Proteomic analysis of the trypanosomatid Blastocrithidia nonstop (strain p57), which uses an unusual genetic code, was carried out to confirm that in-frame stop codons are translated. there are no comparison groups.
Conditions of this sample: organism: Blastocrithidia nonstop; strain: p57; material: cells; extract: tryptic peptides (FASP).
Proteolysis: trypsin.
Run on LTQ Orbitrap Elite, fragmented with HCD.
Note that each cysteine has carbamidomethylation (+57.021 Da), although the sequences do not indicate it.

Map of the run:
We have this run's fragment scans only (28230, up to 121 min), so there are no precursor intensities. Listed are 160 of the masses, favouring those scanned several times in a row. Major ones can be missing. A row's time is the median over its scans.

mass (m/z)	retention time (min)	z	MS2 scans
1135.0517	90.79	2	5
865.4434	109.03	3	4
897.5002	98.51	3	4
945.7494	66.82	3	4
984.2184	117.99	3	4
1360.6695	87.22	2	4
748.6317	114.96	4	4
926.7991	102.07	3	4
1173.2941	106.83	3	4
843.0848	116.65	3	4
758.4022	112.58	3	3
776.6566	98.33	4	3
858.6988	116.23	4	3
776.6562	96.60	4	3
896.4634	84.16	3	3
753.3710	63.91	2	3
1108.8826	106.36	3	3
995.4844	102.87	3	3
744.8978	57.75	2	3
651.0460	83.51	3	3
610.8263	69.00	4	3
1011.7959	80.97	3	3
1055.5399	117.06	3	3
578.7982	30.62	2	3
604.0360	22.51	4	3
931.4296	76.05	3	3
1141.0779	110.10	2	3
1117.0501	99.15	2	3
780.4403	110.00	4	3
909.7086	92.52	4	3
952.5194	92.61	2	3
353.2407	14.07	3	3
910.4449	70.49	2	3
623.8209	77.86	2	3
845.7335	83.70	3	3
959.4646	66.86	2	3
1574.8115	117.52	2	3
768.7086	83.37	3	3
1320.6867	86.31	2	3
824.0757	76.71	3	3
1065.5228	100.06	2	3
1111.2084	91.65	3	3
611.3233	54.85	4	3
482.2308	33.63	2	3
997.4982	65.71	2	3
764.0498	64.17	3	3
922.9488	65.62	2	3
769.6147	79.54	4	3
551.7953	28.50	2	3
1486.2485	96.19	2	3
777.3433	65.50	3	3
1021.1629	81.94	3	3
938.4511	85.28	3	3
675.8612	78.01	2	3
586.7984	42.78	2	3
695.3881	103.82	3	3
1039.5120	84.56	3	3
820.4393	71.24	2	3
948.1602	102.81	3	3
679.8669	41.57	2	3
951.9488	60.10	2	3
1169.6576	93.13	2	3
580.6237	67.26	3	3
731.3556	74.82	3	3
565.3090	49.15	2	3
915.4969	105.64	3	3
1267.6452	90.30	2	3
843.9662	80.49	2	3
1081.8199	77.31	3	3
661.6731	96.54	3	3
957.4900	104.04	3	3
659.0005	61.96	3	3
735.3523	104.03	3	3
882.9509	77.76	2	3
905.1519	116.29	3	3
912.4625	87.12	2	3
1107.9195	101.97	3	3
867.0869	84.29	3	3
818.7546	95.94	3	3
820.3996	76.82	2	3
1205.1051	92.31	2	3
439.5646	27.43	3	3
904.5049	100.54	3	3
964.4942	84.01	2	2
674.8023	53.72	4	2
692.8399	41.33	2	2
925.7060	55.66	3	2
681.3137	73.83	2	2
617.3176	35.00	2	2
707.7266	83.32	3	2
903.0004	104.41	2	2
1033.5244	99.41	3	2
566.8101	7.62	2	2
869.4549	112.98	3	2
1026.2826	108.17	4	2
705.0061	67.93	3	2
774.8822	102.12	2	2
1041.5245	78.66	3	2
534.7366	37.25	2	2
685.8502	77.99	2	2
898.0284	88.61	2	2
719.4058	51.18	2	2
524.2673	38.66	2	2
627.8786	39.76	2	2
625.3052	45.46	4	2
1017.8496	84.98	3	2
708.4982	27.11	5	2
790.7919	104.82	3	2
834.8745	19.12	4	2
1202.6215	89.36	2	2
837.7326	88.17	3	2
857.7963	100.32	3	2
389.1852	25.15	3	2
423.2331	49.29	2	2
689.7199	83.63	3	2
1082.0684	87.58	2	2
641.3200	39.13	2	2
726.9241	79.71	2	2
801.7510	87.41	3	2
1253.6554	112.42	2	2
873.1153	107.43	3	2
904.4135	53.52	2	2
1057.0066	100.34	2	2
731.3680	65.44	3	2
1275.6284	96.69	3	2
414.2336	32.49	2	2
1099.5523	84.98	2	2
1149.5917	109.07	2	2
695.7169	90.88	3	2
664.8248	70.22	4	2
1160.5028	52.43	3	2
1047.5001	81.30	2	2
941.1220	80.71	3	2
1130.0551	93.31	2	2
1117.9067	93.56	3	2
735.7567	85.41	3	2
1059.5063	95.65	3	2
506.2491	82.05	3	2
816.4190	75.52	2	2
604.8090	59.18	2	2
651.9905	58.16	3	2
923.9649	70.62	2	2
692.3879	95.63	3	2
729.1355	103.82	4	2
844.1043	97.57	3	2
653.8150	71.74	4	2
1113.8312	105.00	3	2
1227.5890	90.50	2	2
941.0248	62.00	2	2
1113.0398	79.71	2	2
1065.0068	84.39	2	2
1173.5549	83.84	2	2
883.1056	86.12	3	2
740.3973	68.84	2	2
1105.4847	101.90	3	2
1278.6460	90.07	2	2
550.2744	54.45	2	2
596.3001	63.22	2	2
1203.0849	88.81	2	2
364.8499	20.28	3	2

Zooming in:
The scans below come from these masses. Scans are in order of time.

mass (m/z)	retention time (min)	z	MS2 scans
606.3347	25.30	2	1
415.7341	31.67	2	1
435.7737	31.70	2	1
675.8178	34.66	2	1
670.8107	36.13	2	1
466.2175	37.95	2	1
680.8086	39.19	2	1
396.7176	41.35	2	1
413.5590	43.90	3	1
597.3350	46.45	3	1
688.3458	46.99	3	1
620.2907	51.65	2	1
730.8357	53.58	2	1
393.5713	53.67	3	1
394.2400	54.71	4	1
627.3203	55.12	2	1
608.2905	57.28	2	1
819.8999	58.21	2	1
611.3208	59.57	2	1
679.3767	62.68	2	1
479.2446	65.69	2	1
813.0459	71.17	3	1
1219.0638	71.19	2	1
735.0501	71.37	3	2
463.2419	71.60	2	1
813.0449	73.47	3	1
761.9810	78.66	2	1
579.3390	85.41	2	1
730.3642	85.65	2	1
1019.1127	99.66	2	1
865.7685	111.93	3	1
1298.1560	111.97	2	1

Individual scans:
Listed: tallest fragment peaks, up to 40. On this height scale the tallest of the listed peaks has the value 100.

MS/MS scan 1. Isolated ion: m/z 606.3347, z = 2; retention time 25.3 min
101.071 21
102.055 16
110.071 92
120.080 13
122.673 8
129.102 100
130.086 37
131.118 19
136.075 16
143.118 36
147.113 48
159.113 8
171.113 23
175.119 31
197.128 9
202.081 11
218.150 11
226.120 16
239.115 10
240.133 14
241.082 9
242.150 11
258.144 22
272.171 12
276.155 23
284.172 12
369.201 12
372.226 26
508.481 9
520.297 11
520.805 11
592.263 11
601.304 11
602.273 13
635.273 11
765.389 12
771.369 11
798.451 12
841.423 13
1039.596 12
Peak identities: none made
Candidate: no confident match

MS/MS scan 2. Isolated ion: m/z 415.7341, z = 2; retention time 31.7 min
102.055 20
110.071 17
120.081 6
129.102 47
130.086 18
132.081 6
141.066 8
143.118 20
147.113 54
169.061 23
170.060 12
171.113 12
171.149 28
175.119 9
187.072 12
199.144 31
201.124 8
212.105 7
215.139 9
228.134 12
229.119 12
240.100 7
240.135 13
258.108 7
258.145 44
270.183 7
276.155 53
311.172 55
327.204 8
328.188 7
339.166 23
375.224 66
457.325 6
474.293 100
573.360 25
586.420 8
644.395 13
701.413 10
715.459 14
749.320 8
Peak identities: 147.113: y_1 +K; 276.155: y_2 +E; 375.224: y_3 +V; 474.293: y_4 +V; 573.360: y_5 +V; 644.395: y_6 +A; 701.413: y_7 +G; 187.072: b_2 +EG; 258.108: b_3 +A; 129.102: y_1-H2O; 130.086: y_1-NH3; 258.145: y_2-H2O; 169.061: b_2-H2O; 240.100: b_3-H2O; 339.166: b_4-H2O; 102.055: a_1; 143.118: internal-AV-CO; 171.113: internal-AV; 171.149: internal-VV-CO; 199.144: internal-VV; 201.124: internal-VE-CO; 228.134: internal-GAV; 229.119: internal-VE; 270.183: internal-AVV; 327.204: internal-GAVV; 328.188: internal-VVE
Candidate: EGAVVVEK (99%)

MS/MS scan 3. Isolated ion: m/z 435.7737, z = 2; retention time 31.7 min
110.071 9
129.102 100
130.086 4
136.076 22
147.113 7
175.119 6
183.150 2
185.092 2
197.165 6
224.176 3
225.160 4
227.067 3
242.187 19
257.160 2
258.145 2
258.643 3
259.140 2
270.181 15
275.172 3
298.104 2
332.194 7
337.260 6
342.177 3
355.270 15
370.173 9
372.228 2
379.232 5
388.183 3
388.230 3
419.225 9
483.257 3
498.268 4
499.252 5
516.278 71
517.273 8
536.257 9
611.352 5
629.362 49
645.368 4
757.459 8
Peak identities: 147.113: y_1 +K; 275.172: y_2 +Q; 332.194: y_3 +G; 419.225: y_4 +S; 516.278: y_5 +P; 258.643: y_5(2+); 629.362: y_6 +L; 757.459: y_7 +K; 379.232: y_7(2+); 242.187: b_2 +LK; 355.270: b_3 +L; 270.181: b_5(2+) +PS; 129.102: y_1-H2O; 130.086: y_1-NH3; 257.160: y_2-H2O; 258.145: y_2-NH3; 498.268: y_5-H2O; 499.252: y_5-NH3; 611.352: y_6-H2O; 224.176: b_2-H2O; 225.160: b_2-NH3; 337.260: b_3-H2O; 185.092: internal-PS; 370.173: internal-PSGQ
Candidate: LKLPSGQK (98%)

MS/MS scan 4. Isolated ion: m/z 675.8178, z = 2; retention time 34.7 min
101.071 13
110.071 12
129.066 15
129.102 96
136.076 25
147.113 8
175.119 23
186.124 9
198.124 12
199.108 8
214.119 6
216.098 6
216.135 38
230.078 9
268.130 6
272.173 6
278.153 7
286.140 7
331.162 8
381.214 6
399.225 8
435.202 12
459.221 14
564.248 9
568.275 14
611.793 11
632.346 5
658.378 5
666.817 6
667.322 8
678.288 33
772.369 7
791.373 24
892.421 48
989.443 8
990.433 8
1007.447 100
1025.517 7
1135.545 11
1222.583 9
Peak identities: 175.119: y_1 +R; 435.202: y_3 +ME; 564.248: y_4 +E; 678.288: y_5 +N; 791.373: y_6 +L; 892.421: y_7 +T; 1007.447: y_8 +D; 1135.545: y_9 +K; 568.275: y_9(2+); 1222.583: y_10 +S; 611.793: y_10(2+); 129.066: b_2 +GA; 216.098: b_3 +S; 459.221: b_5 +KD; 989.443: y_8-H2O; 101.071: a_2; 666.817: prec-H2O(2+); 198.124: internal-SK-H2O; 216.135: internal-SK; 331.162: internal-SKD; 667.322: prec-H2O(2+) 13C
Candidate: GASKDTLNEMER (50%); or GASKDTINEMER (50%)
Mass alone cannot separate the I and L versions.

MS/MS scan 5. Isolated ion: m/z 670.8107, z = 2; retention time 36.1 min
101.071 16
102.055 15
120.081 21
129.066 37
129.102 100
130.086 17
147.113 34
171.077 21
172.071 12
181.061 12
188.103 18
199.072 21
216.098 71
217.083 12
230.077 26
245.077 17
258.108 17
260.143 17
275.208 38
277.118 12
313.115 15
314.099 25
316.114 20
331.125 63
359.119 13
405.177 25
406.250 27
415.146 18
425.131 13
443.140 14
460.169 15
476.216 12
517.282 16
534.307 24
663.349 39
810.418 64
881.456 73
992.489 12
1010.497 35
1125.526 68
Peak identities: 147.113: y_1 +K; 275.208: y_2 +K; 406.250: y_3 +M; 534.307: y_4 +Q; 663.349: y_5 +E; 810.418: y_6 +F; 881.456: y_7 +A; 1010.497: y_8 +E; 1125.526: y_9 +D; 216.098: b_2 +TN; 331.125: b_3 +D; 460.169: b_4 +E; 129.102: y_1-H2O; 130.086: y_1-NH3; 517.282: y_4-NH3; 992.489: y_8-H2O; 199.072: b_2-NH3; 313.115: b_3-H2O; 314.099: b_3-NH3; 443.140: b_4-NH3; 188.103: a_2; 217.083: internal-DE-CO; 230.077: internal-ND; 245.077: internal-DE; 258.108: internal-EQ; 260.143: internal-MK; 277.118: internal-FE; 316.114: internal-DEA; 359.119: internal-NDE; 405.177: internal-FEQ; 476.216: internal-AFEQ; 101.071: imm Q; 102.055: imm E; 120.081: imm F
Candidate: TNDEAFEQMKK (99%)

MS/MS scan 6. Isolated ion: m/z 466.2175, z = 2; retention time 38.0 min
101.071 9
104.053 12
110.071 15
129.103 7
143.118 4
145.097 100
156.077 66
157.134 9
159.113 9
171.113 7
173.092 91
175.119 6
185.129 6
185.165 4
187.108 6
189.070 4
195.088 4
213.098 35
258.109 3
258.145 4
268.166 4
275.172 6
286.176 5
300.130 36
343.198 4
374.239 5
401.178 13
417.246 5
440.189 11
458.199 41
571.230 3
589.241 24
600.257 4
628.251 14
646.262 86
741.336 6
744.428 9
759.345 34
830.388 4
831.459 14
Peak identities: 156.077: y_1 +H; 213.098: y_2 +G; 300.130: y_3 +S; 401.178: y_4 +T; 458.199: y_5 +G; 589.241: y_6 +M; 646.262: y_7 +G; 759.345: y_8 +L; 830.388: y_9 +A; 173.092: b_2 +TA; 286.176: b_3 +L; 343.198: b_4 +G; 195.088: y_2-H2O; 440.189: y_5-H2O; 571.230: y_6-H2O; 628.251: y_7-H2O; 741.336: y_8-H2O; 268.166: b_3-H2O; 145.097: a_2; 143.118: internal-LG-CO; 157.134: internal-AL-CO; 171.113: internal-LG; 185.129: internal-AL; 189.070: internal-GM; 104.053: imm M; 110.071: imm H
Candidate: TALGMGTSGH (99%)

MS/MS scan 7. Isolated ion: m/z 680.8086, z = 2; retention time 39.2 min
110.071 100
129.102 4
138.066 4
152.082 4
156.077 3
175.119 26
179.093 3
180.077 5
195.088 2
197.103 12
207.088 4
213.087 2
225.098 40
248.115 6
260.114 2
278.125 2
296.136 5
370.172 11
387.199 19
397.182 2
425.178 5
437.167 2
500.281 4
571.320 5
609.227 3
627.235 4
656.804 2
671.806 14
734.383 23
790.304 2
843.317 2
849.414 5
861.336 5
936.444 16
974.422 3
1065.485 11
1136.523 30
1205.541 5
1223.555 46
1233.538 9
Peak identities: 175.119: y_1 +R; 387.199: y_3 +PD; 500.281: y_4 +I; 571.320: y_5 +A; 734.383: y_6 +Y; 849.414: y_7 +D; 936.444: y_8 +S; 1065.485: y_9 +E; 1136.523: y_10 +A; 1223.555: y_11 +S; 225.098: b_2 +HS; 296.136: b_3 +A; 425.178: b_4 +E; 627.235: b_6 +SD; 790.304: b_7 +Y; 861.336: b_8 +A; 974.422: b_9 +I; 370.172: y_3-NH3; 1205.541: y_11-H2O; 207.088: b_2-H2O; 278.125: b_3-H2O; 609.227: b_6-H2O; 197.103: a_2; 397.182: a_4; 671.806: prec-H2O(2+); 213.087: internal-PD; 437.167: internal-SDYA; 110.071: imm H
Candidate: HSAESDYAIPDR (99%)

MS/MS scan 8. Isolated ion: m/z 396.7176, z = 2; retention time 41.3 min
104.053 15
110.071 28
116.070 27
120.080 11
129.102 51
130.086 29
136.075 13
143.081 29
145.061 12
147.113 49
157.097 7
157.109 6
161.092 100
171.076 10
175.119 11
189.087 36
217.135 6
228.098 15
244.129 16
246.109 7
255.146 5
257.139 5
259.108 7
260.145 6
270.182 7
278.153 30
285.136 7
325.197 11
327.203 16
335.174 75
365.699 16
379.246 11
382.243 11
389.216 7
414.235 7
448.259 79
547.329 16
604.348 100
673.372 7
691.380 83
Peak identities: 147.113: y_1 +K; 278.153: y_2 +M; 335.174: y_3 +G; 448.259: y_4 +L; 547.329: y_5 +V; 604.348: y_6 +G; 691.380: y_7 +S; 189.087: b_2 +TS; 246.109: b_3 +G; 129.102: y_1-H2O; 130.086: y_1-NH3; 260.145: y_2-H2O; 673.372: y_7-H2O; 171.076: b_2-H2O; 228.098: b_3-H2O; 161.092: a_2; 145.061: internal-SG; 157.097: internal-GV; 244.129: internal-SGV; 270.182: internal-GVL; 327.203: internal-GVLG; 104.053: imm M
Candidate: TSGVLGMK (99%)

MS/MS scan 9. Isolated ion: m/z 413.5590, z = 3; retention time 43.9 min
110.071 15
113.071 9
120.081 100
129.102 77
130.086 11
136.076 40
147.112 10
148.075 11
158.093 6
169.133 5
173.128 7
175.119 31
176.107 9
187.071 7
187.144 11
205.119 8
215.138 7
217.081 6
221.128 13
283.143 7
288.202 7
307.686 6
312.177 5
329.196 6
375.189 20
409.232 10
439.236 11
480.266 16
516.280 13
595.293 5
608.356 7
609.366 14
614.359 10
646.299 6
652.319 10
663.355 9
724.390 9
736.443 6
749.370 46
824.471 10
Peak identities: 175.119: y_1 +R; 312.177: y_2 +H; 409.232: y_3 +P; 205.119: y_3(2+); 480.266: y_4 +A; 595.293: y_5 +D; 652.319: y_6 +G; 749.370: y_7 +P; 375.189: y_7(2+); 439.236: y_8(2+) +K; 158.093: y_1-NH3; 221.128: a_2; 187.071: internal-DA; 187.144: internal-TI-CO; 215.138: internal-TI; 110.071: imm H; 120.081: imm F
Candidate: FTIKPGDAPHR (99%)

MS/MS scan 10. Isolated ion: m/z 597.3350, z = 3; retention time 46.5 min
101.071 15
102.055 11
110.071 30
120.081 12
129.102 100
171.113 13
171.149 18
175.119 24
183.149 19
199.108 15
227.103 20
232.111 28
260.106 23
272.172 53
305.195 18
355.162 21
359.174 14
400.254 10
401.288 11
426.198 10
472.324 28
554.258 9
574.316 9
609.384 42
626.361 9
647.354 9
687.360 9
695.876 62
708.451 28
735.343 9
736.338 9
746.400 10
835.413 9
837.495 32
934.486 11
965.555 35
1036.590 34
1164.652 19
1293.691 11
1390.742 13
Peak identities: 175.119: y_1 +R; 401.288: y_3 +LI; 472.324: y_4 +A; 609.384: y_5 +H; 305.195: y_5(2+); 708.451: y_6 +V; 837.495: y_7 +E; 965.555: y_8 +Q; 1036.590: y_9 +A; 1164.652: y_10 +Q; 1293.691: y_11 +E; 647.354: y_11(2+); 1390.742: y_12 +P; 695.876: y_12(2+); 746.400: y_13(2+) +T; 400.254: b_4; 574.316: y_10-NH3(2+); 687.360: y_12-NH3(2+); 171.113: internal-VA; 199.108: internal-TP; 227.103: internal-PE; 355.162: internal-PEQ; 426.198: internal-PEQA; 554.258: internal-PEQAQ; 101.071: imm Q; 102.055: imm E; 110.071: imm H
Candidate: KVATPEQAQEVHALIR (50%); or KVATPEQAQEVHALLR (50%)
Mass alone cannot separate the I and L versions.

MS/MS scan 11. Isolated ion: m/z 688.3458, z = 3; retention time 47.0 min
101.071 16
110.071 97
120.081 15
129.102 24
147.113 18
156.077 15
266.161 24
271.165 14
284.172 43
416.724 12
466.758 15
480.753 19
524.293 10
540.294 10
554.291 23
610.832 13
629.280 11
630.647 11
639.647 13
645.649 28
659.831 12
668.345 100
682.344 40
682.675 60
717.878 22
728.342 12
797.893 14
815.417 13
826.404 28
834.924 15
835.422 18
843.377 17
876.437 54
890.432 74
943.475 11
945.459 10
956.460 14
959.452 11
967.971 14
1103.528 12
Peak identities: 147.113: y_1 +K; 284.172: y_2 +H; 629.280: y_5 +CGQ; 843.377: y_7 +DV; 956.460: y_8 +L; 1103.528: y_9 +F; 271.165: b_4(2+); 416.724: b_6(2+) +YQ; 480.753: b_7(2+) +Q; 554.291: b_8(2+) +F; 610.832: b_9(2+) +L; 668.345: b_10(2+) +D; 717.878: b_11(2+) +V; 797.893: b_12(2+) +C; 826.404: b_13(2+) +G; 890.432: b_14(2+) +Q; 129.102: y_1-H2O; 266.161: y_2-H2O; 945.459: y_15-NH3(2+); 524.293: b_4-NH3; 815.417: b_6-NH3; 943.475: b_7-NH3; 659.831: b_10-NH3(2+); 682.344: prec-H2O(3+); 682.675: prec-NH3(3+); 101.071: imm Q; 110.071: imm H; 120.081: imm F
Candidate: RRVEYQQFLDVCGQHK (99%)

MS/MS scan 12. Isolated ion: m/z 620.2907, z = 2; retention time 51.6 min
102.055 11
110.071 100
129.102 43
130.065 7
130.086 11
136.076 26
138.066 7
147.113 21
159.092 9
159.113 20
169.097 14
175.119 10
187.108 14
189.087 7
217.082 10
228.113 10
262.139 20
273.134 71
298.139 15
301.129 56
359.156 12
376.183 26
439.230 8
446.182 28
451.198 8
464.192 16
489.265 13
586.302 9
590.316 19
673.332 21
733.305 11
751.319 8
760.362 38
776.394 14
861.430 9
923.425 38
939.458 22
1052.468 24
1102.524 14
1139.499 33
Peak identities: 147.113: y_1 +K; 262.139: y_2 +D; 376.183: y_3 +N; 489.265: y_4 +L; 590.316: y_5 +T; 776.394: y_6 +W; 939.458: y_7 +Y; 1102.524: y_8 +Y; 301.129: b_2 +HY; 464.192: b_3 +Y; 751.319: b_5 +WT; 129.102: y_1-H2O; 130.086: y_1-NH3; 359.156: y_3-NH3; 446.182: b_3-H2O; 733.305: b_5-H2O; 273.134: a_2; 451.198: internal-YWT; 110.071: imm H; 136.076: imm Y; 159.092: imm W
Candidate: HYYWTLNDK (99%)

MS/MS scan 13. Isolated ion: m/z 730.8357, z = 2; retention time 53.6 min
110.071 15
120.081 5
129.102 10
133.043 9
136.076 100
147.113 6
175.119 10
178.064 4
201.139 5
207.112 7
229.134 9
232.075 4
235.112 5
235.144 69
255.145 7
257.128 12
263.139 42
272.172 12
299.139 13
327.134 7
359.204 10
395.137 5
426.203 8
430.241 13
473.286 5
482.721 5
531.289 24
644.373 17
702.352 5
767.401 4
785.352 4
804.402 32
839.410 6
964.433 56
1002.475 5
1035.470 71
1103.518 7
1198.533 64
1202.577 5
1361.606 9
Peak identities: 175.119: y_1 +R; 272.172: y_2 +P; 359.204: y_3 +S; 430.241: y_4 +A; 531.289: y_5 +T; 644.373: y_6 +L; 804.402: y_7 +C; 964.433: y_8 +C; 482.721: y_8(2+); 1035.470: y_9 +A; 1198.533: y_10 +Y; 1361.606: y_11 +Y; 263.139: b_2 +VY; 426.203: b_3 +Y; 255.145: y_2-NH3; 235.144: a_2; 232.075: internal-AC; 299.139: internal-YY-CO; 327.134: internal-YY; 395.137: internal-YAC; 133.043: imm C(cam); 136.076: imm Y
Candidate: VYYACCLTASPR (99%)

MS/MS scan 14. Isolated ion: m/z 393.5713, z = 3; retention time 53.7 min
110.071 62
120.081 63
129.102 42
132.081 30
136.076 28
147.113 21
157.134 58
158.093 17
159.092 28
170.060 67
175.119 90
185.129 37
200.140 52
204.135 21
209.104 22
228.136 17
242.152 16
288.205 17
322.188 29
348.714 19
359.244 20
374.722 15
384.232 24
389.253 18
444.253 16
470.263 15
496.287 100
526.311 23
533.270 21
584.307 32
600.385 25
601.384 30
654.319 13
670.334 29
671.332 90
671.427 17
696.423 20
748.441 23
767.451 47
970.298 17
Peak identities: 175.119: y_1 +R; 288.205: y_2 +I; 389.253: y_3 +T; 526.311: y_4 +H; 696.423: y_6 +GI; 348.714: y_6(2+); 767.451: y_7 +A; 384.232: y_7(2+); 228.136: b_2 +NL; 158.093: y_1-NH3; 200.140: a_2; 242.152: internal-LAG; 110.071: imm H
Candidate: NLALAGIHTIR (95%)

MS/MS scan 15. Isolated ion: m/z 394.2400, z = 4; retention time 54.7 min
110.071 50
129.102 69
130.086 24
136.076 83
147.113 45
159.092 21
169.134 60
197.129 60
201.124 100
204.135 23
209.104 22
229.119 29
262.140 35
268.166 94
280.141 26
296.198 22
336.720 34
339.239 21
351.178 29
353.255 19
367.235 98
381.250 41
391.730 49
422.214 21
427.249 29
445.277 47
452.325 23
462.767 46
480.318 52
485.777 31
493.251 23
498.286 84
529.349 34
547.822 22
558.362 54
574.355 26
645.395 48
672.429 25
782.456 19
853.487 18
Peak identities: 147.113: y_1 +K; 574.355: y_5; 645.395: y_6 +A; 782.456: y_7 +H; 391.730: y_7(2+); 853.487: y_8 +A; 427.249: y_8(2+); 462.767: y_9(2+) +A; 498.286: y_10(2+) +A; 547.822: y_11(2+) +V; 197.129: b_2 +VP; 296.198: b_3 +V; 367.235: b_4 +A; 480.318: b_5 +I; 129.102: y_1-H2O; 130.086: y_1-NH3; 169.134: a_2; 339.239: a_4; 452.325: a_5; 209.104: internal-AH; 268.166: internal-PVA; 280.141: internal-AAH; 351.178: internal-AAAH; 381.250: internal-PVAI; 110.071: imm H
Candidate: VPVAIVAAAHAAVKEK (99%)

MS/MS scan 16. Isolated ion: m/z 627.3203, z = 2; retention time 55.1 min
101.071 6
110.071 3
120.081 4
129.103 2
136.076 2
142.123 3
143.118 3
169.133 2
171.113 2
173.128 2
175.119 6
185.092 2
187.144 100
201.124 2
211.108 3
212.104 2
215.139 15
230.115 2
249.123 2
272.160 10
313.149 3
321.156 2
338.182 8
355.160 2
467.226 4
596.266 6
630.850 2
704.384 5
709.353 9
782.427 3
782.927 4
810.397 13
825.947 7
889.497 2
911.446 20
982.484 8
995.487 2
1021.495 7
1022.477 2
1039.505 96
Peak identities: 175.119: y_1 +R; 338.182: y_2 +Y; 467.226: y_3 +E; 596.266: y_4 +E; 709.353: y_5 +L; 810.397: y_6 +T; 911.446: y_7 +T; 982.484: y_8 +A; 1039.505: y_9 +G; 215.139: b_2 +TI; 272.160: b_3 +G; 321.156: y_2-NH3; 1021.495: y_9-H2O; 1022.477: y_9-NH3; 187.144: a_2; 143.118: internal-IG-CO; 171.113: internal-IG; 212.104: internal-GAT-H2O; 230.115: internal-GAT; 136.076: imm Y
Candidate: TIGATTLEEYR (99%)

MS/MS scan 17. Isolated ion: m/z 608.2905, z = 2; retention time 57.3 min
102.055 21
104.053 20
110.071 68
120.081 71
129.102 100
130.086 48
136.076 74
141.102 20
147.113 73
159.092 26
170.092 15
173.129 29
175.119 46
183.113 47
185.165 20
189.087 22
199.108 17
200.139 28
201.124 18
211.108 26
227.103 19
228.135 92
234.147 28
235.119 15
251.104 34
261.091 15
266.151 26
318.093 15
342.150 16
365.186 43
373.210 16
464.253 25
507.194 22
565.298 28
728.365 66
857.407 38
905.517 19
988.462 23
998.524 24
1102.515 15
Peak identities: 147.113: y_1 +K; 234.147: y_2 +S; 365.186: y_3 +M; 464.253: y_4 +V; 565.298: y_5 +T; 728.365: y_6 +Y; 857.407: y_7 +E; 228.135: b_2 +LN; 129.102: y_1-H2O; 130.086: y_1-NH3; 211.108: b_2-NH3; 342.150: b_3-NH3; 200.139: a_2; 173.129: internal-TV-CO; 183.113: internal-TV-H2O; 201.124: internal-TV; 261.091: internal-ME; 102.055: imm E; 104.053: imm M; 136.076: imm Y
Candidate: LNMEYTVMSK (99%)

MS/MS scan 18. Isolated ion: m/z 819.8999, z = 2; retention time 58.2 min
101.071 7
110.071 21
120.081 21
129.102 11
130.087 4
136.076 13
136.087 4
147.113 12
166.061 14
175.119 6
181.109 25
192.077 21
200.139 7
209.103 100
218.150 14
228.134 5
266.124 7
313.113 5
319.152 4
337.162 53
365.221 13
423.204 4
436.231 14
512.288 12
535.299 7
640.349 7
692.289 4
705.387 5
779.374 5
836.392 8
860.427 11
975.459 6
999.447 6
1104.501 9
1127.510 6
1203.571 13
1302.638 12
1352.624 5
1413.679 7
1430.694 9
Peak identities: 147.113: y_1 +K; 218.150: y_2 +A; 365.221: y_3 +F; 512.288: y_4 +F; 640.349: y_5 +Q; 860.427: y_7 +GY; 975.459: y_8 +D; 1104.501: y_9 +E; 1203.571: y_10 +V; 1302.638: y_11 +V; 1430.694: y_12 +Q; 209.103: b_2 +AH; 337.162: b_3 +Q; 436.231: b_4 +V; 535.299: b_5 +V; 779.374: b_7 +ED; 836.392: b_8 +G; 999.447: b_9 +Y; 1127.510: b_10 +Q; 129.102: y_1-H2O; 130.087: y_1-NH3; 200.139: y_2-H2O; 1413.679: y_12-NH3; 319.152: b_3-H2O; 181.109: a_2; 228.134: internal-QV; 266.124: internal-HQ; 423.204: internal-QFF; 101.071: imm Q; 110.071: imm H; 120.081: imm F; 136.076: imm Y
Candidate: AHQVVEDGYQFFAK (99%)

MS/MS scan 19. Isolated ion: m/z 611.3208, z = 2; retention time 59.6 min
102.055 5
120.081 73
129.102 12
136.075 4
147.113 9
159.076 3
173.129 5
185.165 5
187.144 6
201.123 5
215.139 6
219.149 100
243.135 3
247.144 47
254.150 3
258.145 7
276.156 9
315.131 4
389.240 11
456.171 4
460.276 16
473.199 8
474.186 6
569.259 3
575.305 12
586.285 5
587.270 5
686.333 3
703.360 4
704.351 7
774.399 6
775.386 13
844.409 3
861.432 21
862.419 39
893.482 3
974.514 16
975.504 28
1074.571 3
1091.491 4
Peak identities: 147.113: y_1 +K; 276.156: y_2 +E; 389.240: y_3 +I; 460.276: y_4 +A; 575.305: y_5 +N[+0.9840]; 704.351: y_6 +E; 775.386: y_7 +A; 862.419: y_8 +S; 975.504: y_9 +I; 1074.571: y_10 +V; 247.144: b_2 +FV; 129.102: y_1-H2O; 258.145: y_2-H2O; 686.333: y_6-H2O; 844.409: y_8-H2O; 219.149: a_2; 159.076: internal-SA; 173.129: internal-IS-CO; 201.123: internal-IS; 215.139: internal-IE-CO; 243.135: internal-IE; 102.055: imm E; 120.081: imm F
Candidate: FVISAEN[+0.9840]AIEK (99%)

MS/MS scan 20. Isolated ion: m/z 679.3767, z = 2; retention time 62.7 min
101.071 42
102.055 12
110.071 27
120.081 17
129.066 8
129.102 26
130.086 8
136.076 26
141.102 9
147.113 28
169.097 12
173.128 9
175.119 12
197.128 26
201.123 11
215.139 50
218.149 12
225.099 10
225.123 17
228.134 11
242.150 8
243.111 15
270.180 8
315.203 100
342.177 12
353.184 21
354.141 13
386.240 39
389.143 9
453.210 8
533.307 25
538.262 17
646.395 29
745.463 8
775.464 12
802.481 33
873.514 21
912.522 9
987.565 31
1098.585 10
Peak identities: 147.113: y_1 +K; 218.149: y_2 +A; 315.203: y_3 +P; 386.240: y_4 +A; 533.307: y_5 +F; 646.395: y_6 +L; 745.463: y_7 +V; 802.481: y_8 +G; 873.514: y_9 +A; 987.565: y_10 +N; 129.102: y_1-H2O; 130.086: y_1-NH3; 201.123: y_2-NH3; 1098.585: y_11-NH3; 225.123: b_2-H2O; 353.184: b_3-H2O; 538.262: b_5-H2O; 102.055: a_1; 215.139: a_2; 129.066: internal-AG; 141.102: internal-AP-CO; 169.097: internal-AP; 228.134: internal-AGV; 242.150: internal-LQ; 243.111: internal-QN; 270.180: internal-GVL; 342.177: internal-NAGV; 101.071: imm Q; 120.081: imm F
Candidate: ELQNAGVLFAPAK (99%)

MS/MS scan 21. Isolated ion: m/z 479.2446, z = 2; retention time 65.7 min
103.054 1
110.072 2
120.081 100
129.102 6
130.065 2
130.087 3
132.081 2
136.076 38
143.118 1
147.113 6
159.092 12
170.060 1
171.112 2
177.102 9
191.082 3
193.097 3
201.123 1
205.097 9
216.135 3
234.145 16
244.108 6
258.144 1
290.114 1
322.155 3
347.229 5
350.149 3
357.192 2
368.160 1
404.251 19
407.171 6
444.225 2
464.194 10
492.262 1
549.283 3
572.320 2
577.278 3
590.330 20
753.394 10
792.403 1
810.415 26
Peak identities: 147.113: y_1 +K; 234.145: y_2 +S; 347.229: y_3 +L; 404.251: y_4 +G; 590.330: y_5 +W; 753.394: y_6 +Y; 810.415: y_7 +G; 205.097: b_2 +FG; 368.160: b_3 +Y; 129.102: y_1-H2O; 130.087: y_1-NH3; 216.135: y_2-H2O; 572.320: y_5-H2O; 792.403: y_7-H2O; 350.149: b_3-H2O; 177.102: a_2; 143.118: internal-GL-CO; 171.112: internal-GL; 201.123: internal-LS; 244.108: internal-WG; 258.144: internal-GLS; 357.192: internal-WGL; 407.171: internal-GYW; 444.225: internal-WGLS; 464.194: internal-GYWG; 120.081: imm F; 136.076: imm Y; 159.092: imm W
Candidate: FGYWGLSK (99%)

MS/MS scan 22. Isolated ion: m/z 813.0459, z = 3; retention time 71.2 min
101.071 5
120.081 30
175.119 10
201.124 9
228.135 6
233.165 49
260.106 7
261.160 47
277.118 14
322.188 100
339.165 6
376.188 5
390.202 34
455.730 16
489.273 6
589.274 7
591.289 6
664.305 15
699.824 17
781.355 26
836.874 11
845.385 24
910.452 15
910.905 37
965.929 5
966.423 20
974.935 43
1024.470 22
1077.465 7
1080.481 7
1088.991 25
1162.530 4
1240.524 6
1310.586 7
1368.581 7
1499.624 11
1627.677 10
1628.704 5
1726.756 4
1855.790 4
Peak identities: 175.119: y_1 +R; 322.188: y_2 +F; 591.289: y_5 +GPD; 910.452: y_7 +YR; 455.730: y_7(2+); 664.305: y_12(2+); 699.824: y_13(2+) +A; 910.905: y_16(2+) +M[+15.9949]QF; 974.935: y_17(2+) +Q; 1024.470: y_18(2+) +V; 1088.991: y_19(2+) +E; 1162.530: y_20(2+) +F; 261.160: b_2 +LF; 390.202: b_3 +E; 489.273: b_4 +V; 1310.586: y_12-NH3; 965.929: y_17-H2O(2+); 966.423: y_17-NH3(2+); 1080.481: y_19-NH3(2+); 233.165: a_2; 228.135: internal-VQ; 277.118: internal-FE; 376.188: internal-FEV; 101.071: imm Q; 120.081: imm F
Candidate: LFEVQM[+15.9949]QFAGSASDYRGPDFR (99%)

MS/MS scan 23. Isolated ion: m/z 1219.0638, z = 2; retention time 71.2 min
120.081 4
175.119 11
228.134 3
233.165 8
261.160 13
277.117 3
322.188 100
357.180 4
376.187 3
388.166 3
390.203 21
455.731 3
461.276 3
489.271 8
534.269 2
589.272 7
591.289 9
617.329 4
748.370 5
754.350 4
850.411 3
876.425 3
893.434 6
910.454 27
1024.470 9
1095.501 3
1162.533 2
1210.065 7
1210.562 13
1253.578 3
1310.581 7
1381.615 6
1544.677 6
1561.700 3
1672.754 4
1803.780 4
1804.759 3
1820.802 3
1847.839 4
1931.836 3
Same neutral mass as scan 22, in a different charge state and at about the same time. Shared peaks include that scan's b_3, b_4, y_1, y_2, y_5, y_7, y_18(2+) and y_20(2+).
Peak identities: 175.119: y_1 +R; 322.188: y_2 +F; 534.269: y_4 +PD; 591.289: y_5 +G; 910.454: y_7 +YR; 1820.802: y_16; 1024.470: y_18(2+) +VQ; 1162.533: y_20(2+) +FE; 261.160: b_2 +LF; 390.203: b_3 +E; 489.271: b_4 +V; 617.329: b_5 +Q; 893.434: y_7-NH3; 1310.581: y_12-NH3; 1381.615: y_13-NH3; 1803.780: y_16-NH3; 1931.836: y_17-NH3; 233.165: a_2; 461.276: a_4; 1210.065: prec-H2O(2+); 1210.562: prec-NH3(2+); 228.134: internal-VQ; 277.117: internal-FE; 357.180: internal-EVQ; 376.187: internal-FEV; 120.081: imm F
Candidate: LFEVQM[+15.9949]QFAGSASDYRGPDFR (99%)

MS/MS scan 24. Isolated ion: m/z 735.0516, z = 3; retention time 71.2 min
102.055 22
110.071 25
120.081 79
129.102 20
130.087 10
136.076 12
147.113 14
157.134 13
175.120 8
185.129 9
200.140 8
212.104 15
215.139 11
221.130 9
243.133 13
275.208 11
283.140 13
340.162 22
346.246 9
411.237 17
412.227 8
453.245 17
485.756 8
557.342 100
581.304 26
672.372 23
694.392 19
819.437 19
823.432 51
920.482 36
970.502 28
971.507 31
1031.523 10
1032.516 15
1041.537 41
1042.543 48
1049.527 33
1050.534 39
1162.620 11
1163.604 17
Peak identities: 147.113: y_1 +K; 275.208: y_2 +K; 346.246: y_3 +A; 557.342: y_5 +PN; 672.372: y_6 +D; 819.437: y_7 +F; 920.482: y_8 +T; 1049.527: y_9 +E; 1162.620: y_10 +I; 340.162: b_3 +TTH; 453.245: b_4 +I; 581.304: b_5 +Q; 694.392: b_6 +L; 823.432: b_7 +E; 970.502: b_8 +F; 485.756: b_8(2+); 1041.537: b_9 +A; 129.102: y_1-H2O; 130.087: y_1-NH3; 1031.523: y_9-H2O; 1042.543: y_18-H2O(2+); 157.134: internal-AI-CO; 185.129: internal-AI; 200.140: internal-AK; 212.104: internal-PN; 215.139: internal-LE-CO; 243.133: internal-LE; 283.140: internal-PNA; 411.237: internal-PNAK; 102.055: imm E; 110.071: imm H; 120.081: imm F; 971.507: b_8 13C; 1050.534: y_9 13C
Candidate: TTHIQLEFAIETFDPNAKK (99%)

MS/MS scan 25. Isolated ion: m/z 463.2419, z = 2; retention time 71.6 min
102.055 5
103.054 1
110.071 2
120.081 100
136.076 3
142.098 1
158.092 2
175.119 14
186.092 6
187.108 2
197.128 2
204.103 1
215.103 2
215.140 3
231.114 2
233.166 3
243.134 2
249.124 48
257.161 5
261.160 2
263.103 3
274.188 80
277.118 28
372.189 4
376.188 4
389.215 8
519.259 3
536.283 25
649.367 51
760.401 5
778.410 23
Peak identities: 175.119: y_1 +R; 274.188: y_2 +V; 389.215: y_3 +D; 536.283: y_4 +F; 649.367: y_5 +I; 778.410: y_6 +E; 277.118: b_2 +FE; 158.092: y_1-NH3; 257.161: y_2-NH3; 760.401: y_6-H2O; 372.189: b_3-H2O; 519.259: b_4-H2O; 249.124: a_2; 187.108: internal-DV-CO; 215.103: internal-DV; 215.140: internal-EI-CO; 233.166: internal-IF-CO; 243.134: internal-EI; 261.160: internal-IF; 263.103: internal-FD; 376.188: internal-IFD; 102.055: imm E; 120.081: imm F
Candidate: FEIFDVR (95%)

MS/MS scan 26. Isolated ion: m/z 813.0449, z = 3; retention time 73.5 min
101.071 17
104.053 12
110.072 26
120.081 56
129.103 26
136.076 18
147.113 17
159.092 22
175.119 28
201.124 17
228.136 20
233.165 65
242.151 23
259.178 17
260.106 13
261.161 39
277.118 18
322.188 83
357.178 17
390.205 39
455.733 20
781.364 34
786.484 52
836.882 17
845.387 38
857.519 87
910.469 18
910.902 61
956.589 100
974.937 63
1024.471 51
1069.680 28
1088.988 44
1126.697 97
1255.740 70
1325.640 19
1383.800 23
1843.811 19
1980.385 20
The same neutral mass as scan 23, in a different charge state, but 2 min later. Recurring here: that scan's b_2, b_3, y_1, y_2, y_7 and y_18(2+).
Peak identities: 175.119: y_1 +R; 322.188: y_2 +F; 910.469: y_7; 455.733: y_7(2+); 910.902: y_16(2+); 974.937: y_17(2+) +Q; 1024.471: y_18(2+) +V; 1088.988: y_19(2+) +E; 261.161: b_2 +LF; 390.205: b_3 +E; 1325.640: b_12; 233.165: a_2; 228.136: internal-VQ; 277.118: internal-FE; 357.178: internal-EVQ; 101.071: imm Q; 104.053: imm M; 120.081: imm F; 136.076: imm Y
Candidate: LFEVQM[+15.9949]QFAGSASDYRGPDFR (70%); or LFEVQMQFAGSASDYRGP[+15.9949]DFR (20%)
These differ only in where the modification sits.

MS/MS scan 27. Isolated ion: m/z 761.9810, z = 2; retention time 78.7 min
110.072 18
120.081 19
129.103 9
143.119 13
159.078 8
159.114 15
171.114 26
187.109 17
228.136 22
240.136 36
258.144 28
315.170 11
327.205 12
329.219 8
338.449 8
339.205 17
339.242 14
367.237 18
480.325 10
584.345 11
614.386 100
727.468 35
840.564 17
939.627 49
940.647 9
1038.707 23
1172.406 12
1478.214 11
Peak identities: 614.386: y_6; 727.468: y_7 +I; 840.564: y_8 +I; 939.627: y_9 +V; 1038.707: y_10 +V; 171.114: b_2 +VA; 258.144: b_3 +S; 584.345: b_6 +VQV; 129.103: y_1-H2O; 240.136: b_3-H2O; 339.205: b_4-H2O; 143.119: a_2; 159.078: internal-AS; 159.114: internal-SV-CO; 187.109: internal-SV; 228.136: internal-VQ; 315.170: internal-SVQ; 327.205: internal-VQV; 367.237: internal-IPVG
Candidate: VASVQVVIIPVGITK (99%)

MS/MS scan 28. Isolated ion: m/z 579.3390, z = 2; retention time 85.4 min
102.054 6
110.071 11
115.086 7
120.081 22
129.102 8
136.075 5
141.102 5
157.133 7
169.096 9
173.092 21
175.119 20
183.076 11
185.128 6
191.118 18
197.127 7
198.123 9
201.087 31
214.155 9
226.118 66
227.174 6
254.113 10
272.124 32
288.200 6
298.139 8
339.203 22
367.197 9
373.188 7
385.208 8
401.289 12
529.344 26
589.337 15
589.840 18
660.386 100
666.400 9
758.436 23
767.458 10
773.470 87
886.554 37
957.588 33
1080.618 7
Peak identities: 175.119: y_1 +R; 288.200: y_2 +L; 401.289: y_3 +L; 529.344: y_4 +Q; 660.386: y_5 +M; 773.470: y_6 +I; 886.554: y_7 +L; 957.588: y_8 +A; 201.087: b_2 +EA; 272.124: b_3 +A; 385.208: b_4 +L; 183.076: b_2-H2O; 254.113: b_3-H2O; 367.197: b_4-H2O; 102.054: a_1; 173.092: a_2; 157.133: internal-AL-CO; 185.128: internal-AL; 227.174: internal-LI; 373.188: internal-IMQ
Candidate: EAALIMQLLR (99%)

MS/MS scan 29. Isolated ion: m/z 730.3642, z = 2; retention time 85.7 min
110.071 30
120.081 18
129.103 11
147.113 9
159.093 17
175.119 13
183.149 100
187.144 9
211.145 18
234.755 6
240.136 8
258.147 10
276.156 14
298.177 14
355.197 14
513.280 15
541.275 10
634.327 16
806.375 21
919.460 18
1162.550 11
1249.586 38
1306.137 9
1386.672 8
Peak identities: 147.113: y_1 +K; 276.156: y_2 +E; 634.327: y_5 +NMI; 806.375: y_7 +GD; 919.460: y_8 +L; 1162.550: y_10 +GW; 1249.586: y_11 +S; 211.145: b_2 +PI; 298.177: b_3 +S; 355.197: b_4 +G; 541.275: b_5 +W; 129.103: y_1-H2O; 258.147: y_2-H2O; 183.149: a_2; 513.280: a_5; 159.093: imm W
Candidate: PISGWLGDNMIEK (99%)

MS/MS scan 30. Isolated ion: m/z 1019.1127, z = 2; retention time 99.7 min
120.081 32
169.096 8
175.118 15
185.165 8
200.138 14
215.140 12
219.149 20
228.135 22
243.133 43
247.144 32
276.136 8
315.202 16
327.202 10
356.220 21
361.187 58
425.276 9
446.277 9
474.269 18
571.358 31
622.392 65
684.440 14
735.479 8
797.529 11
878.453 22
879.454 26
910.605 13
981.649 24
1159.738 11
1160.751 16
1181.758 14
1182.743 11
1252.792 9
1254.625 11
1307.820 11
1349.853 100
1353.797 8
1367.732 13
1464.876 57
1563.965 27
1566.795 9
Peak identities: 175.118: y_1 +R; 571.358: y_5; 684.440: y_6 +I; 797.529: y_7 +I; 910.605: y_8 +L; 981.649: y_9 +A; 1181.758: y_11 +SL; 1252.792: y_12 +A; 1349.853: y_13 +P; 1464.876: y_14 +D; 1563.965: y_15 +V; 247.144: b_2 +FV; 361.187: b_3 +N; 474.269: b_4 +L; 1353.797: b_13; 219.149: a_2; 446.277: a_4; 169.096: internal-PA; 200.138: internal-NL-CO; 228.135: internal-NL; 327.202: internal-VNL; 120.081: imm F
Candidate: FVNLVDPASLALIIPVISR (99%)

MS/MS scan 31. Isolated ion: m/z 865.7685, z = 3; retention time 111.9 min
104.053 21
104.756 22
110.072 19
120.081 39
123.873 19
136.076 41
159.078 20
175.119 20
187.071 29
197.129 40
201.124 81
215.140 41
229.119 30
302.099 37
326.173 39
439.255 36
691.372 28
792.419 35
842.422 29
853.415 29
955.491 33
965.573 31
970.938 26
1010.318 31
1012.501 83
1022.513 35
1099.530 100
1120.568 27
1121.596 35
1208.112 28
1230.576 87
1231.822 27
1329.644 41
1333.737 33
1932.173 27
Peak identities: 175.119: y_1 +R; 691.372: y_6; 792.419: y_7 +T; 955.491: y_8 +Y; 1012.501: y_9 +G; 1099.530: y_10 +S; 1230.576: y_11 +M; 1329.644: y_12 +V; 187.071: b_2 +DA; 302.099: b_3 +D; 159.078: a_2; 197.129: internal-PV; 201.124: internal-VE-CO; 215.140: internal-IT; 229.119: internal-VE; 326.173: internal-PVE; 439.255: internal-PVEI; 104.053: imm M; 136.076: imm Y
Candidate: DADPVEILASALAVMSGYTSNITTR (90%)

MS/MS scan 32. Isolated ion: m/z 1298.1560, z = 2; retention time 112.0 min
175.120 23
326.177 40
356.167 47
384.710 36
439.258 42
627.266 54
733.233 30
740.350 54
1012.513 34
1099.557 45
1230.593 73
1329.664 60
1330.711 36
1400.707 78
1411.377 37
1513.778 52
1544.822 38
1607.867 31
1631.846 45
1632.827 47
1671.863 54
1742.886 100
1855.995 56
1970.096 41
Same neutral mass as scan 31, in a different charge state and at about the same time. Shared peaks include that scan's y_1, y_9, y_11 and y_12.
Peak identities: 175.120: y_1 +R; 1012.513: y_9; 1099.557: y_10 +S; 1230.593: y_11 +M; 1329.664: y_12 +V; 1400.707: y_13 +A; 1513.778: y_14 +L; 1671.863: y_16 +SA; 1742.886: y_17 +A; 1855.995: y_18 +L; 627.266: b_6; 740.350: b_7 +I; 326.177: internal-PVE; 439.258: internal-PVEI
Candidate: DADPVEILASALAVMSGYTSNITTR (90%)

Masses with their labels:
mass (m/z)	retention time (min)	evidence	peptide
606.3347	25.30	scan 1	unknown
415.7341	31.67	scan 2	EGAVVVEK
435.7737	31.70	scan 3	LKLPSGQK
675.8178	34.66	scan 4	GASKDTLNEMER (I or L uncertain)
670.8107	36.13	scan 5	TNDEAFEQMKK
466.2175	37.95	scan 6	TALGMGTSGH
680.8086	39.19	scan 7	HSAESDYAIPDR
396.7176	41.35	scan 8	TSGVLGMK
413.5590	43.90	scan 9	FTIKPGDAPHR
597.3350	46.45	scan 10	KVATPEQAQEVHALIR (I or L uncertain)
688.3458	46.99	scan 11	RRVEYQQFLDVCGQHK
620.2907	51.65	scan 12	HYYWTLNDK
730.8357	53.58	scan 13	VYYACCLTASPR
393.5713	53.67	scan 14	NLALAGIHTIR
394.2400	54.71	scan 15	VPVAIVAAAHAAVKEK
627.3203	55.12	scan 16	TIGATTLEEYR
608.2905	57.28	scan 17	LNMEYTVMSK
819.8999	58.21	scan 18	AHQVVEDGYQFFAK
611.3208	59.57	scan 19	FVISAEN[+0.9840]AIEK
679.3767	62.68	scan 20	ELQNAGVLFAPAK
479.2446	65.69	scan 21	FGYWGLSK
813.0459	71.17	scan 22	LFEVQM[+15.9949]QFAGSASDYRGPDFR
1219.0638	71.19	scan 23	LFEVQM[+15.9949]QFAGSASDYRGPDFR
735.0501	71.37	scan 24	TTHIQLEFAIETFDPNAKK
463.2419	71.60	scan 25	FEIFDVR
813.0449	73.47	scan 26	LFEVQM[+15.9949]QFAGSASDYRGPDFR (site uncertain)
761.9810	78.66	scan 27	VASVQVVIIPVGITK
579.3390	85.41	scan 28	EAALIMQLLR
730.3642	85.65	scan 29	PISGWLGDNMIEK
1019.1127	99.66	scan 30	FVNLVDPASLALIIPVISR
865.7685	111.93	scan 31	DADPVEILASALAVMSGYTSNITTR
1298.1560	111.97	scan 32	DADPVEILASALAVMSGYTSNITTR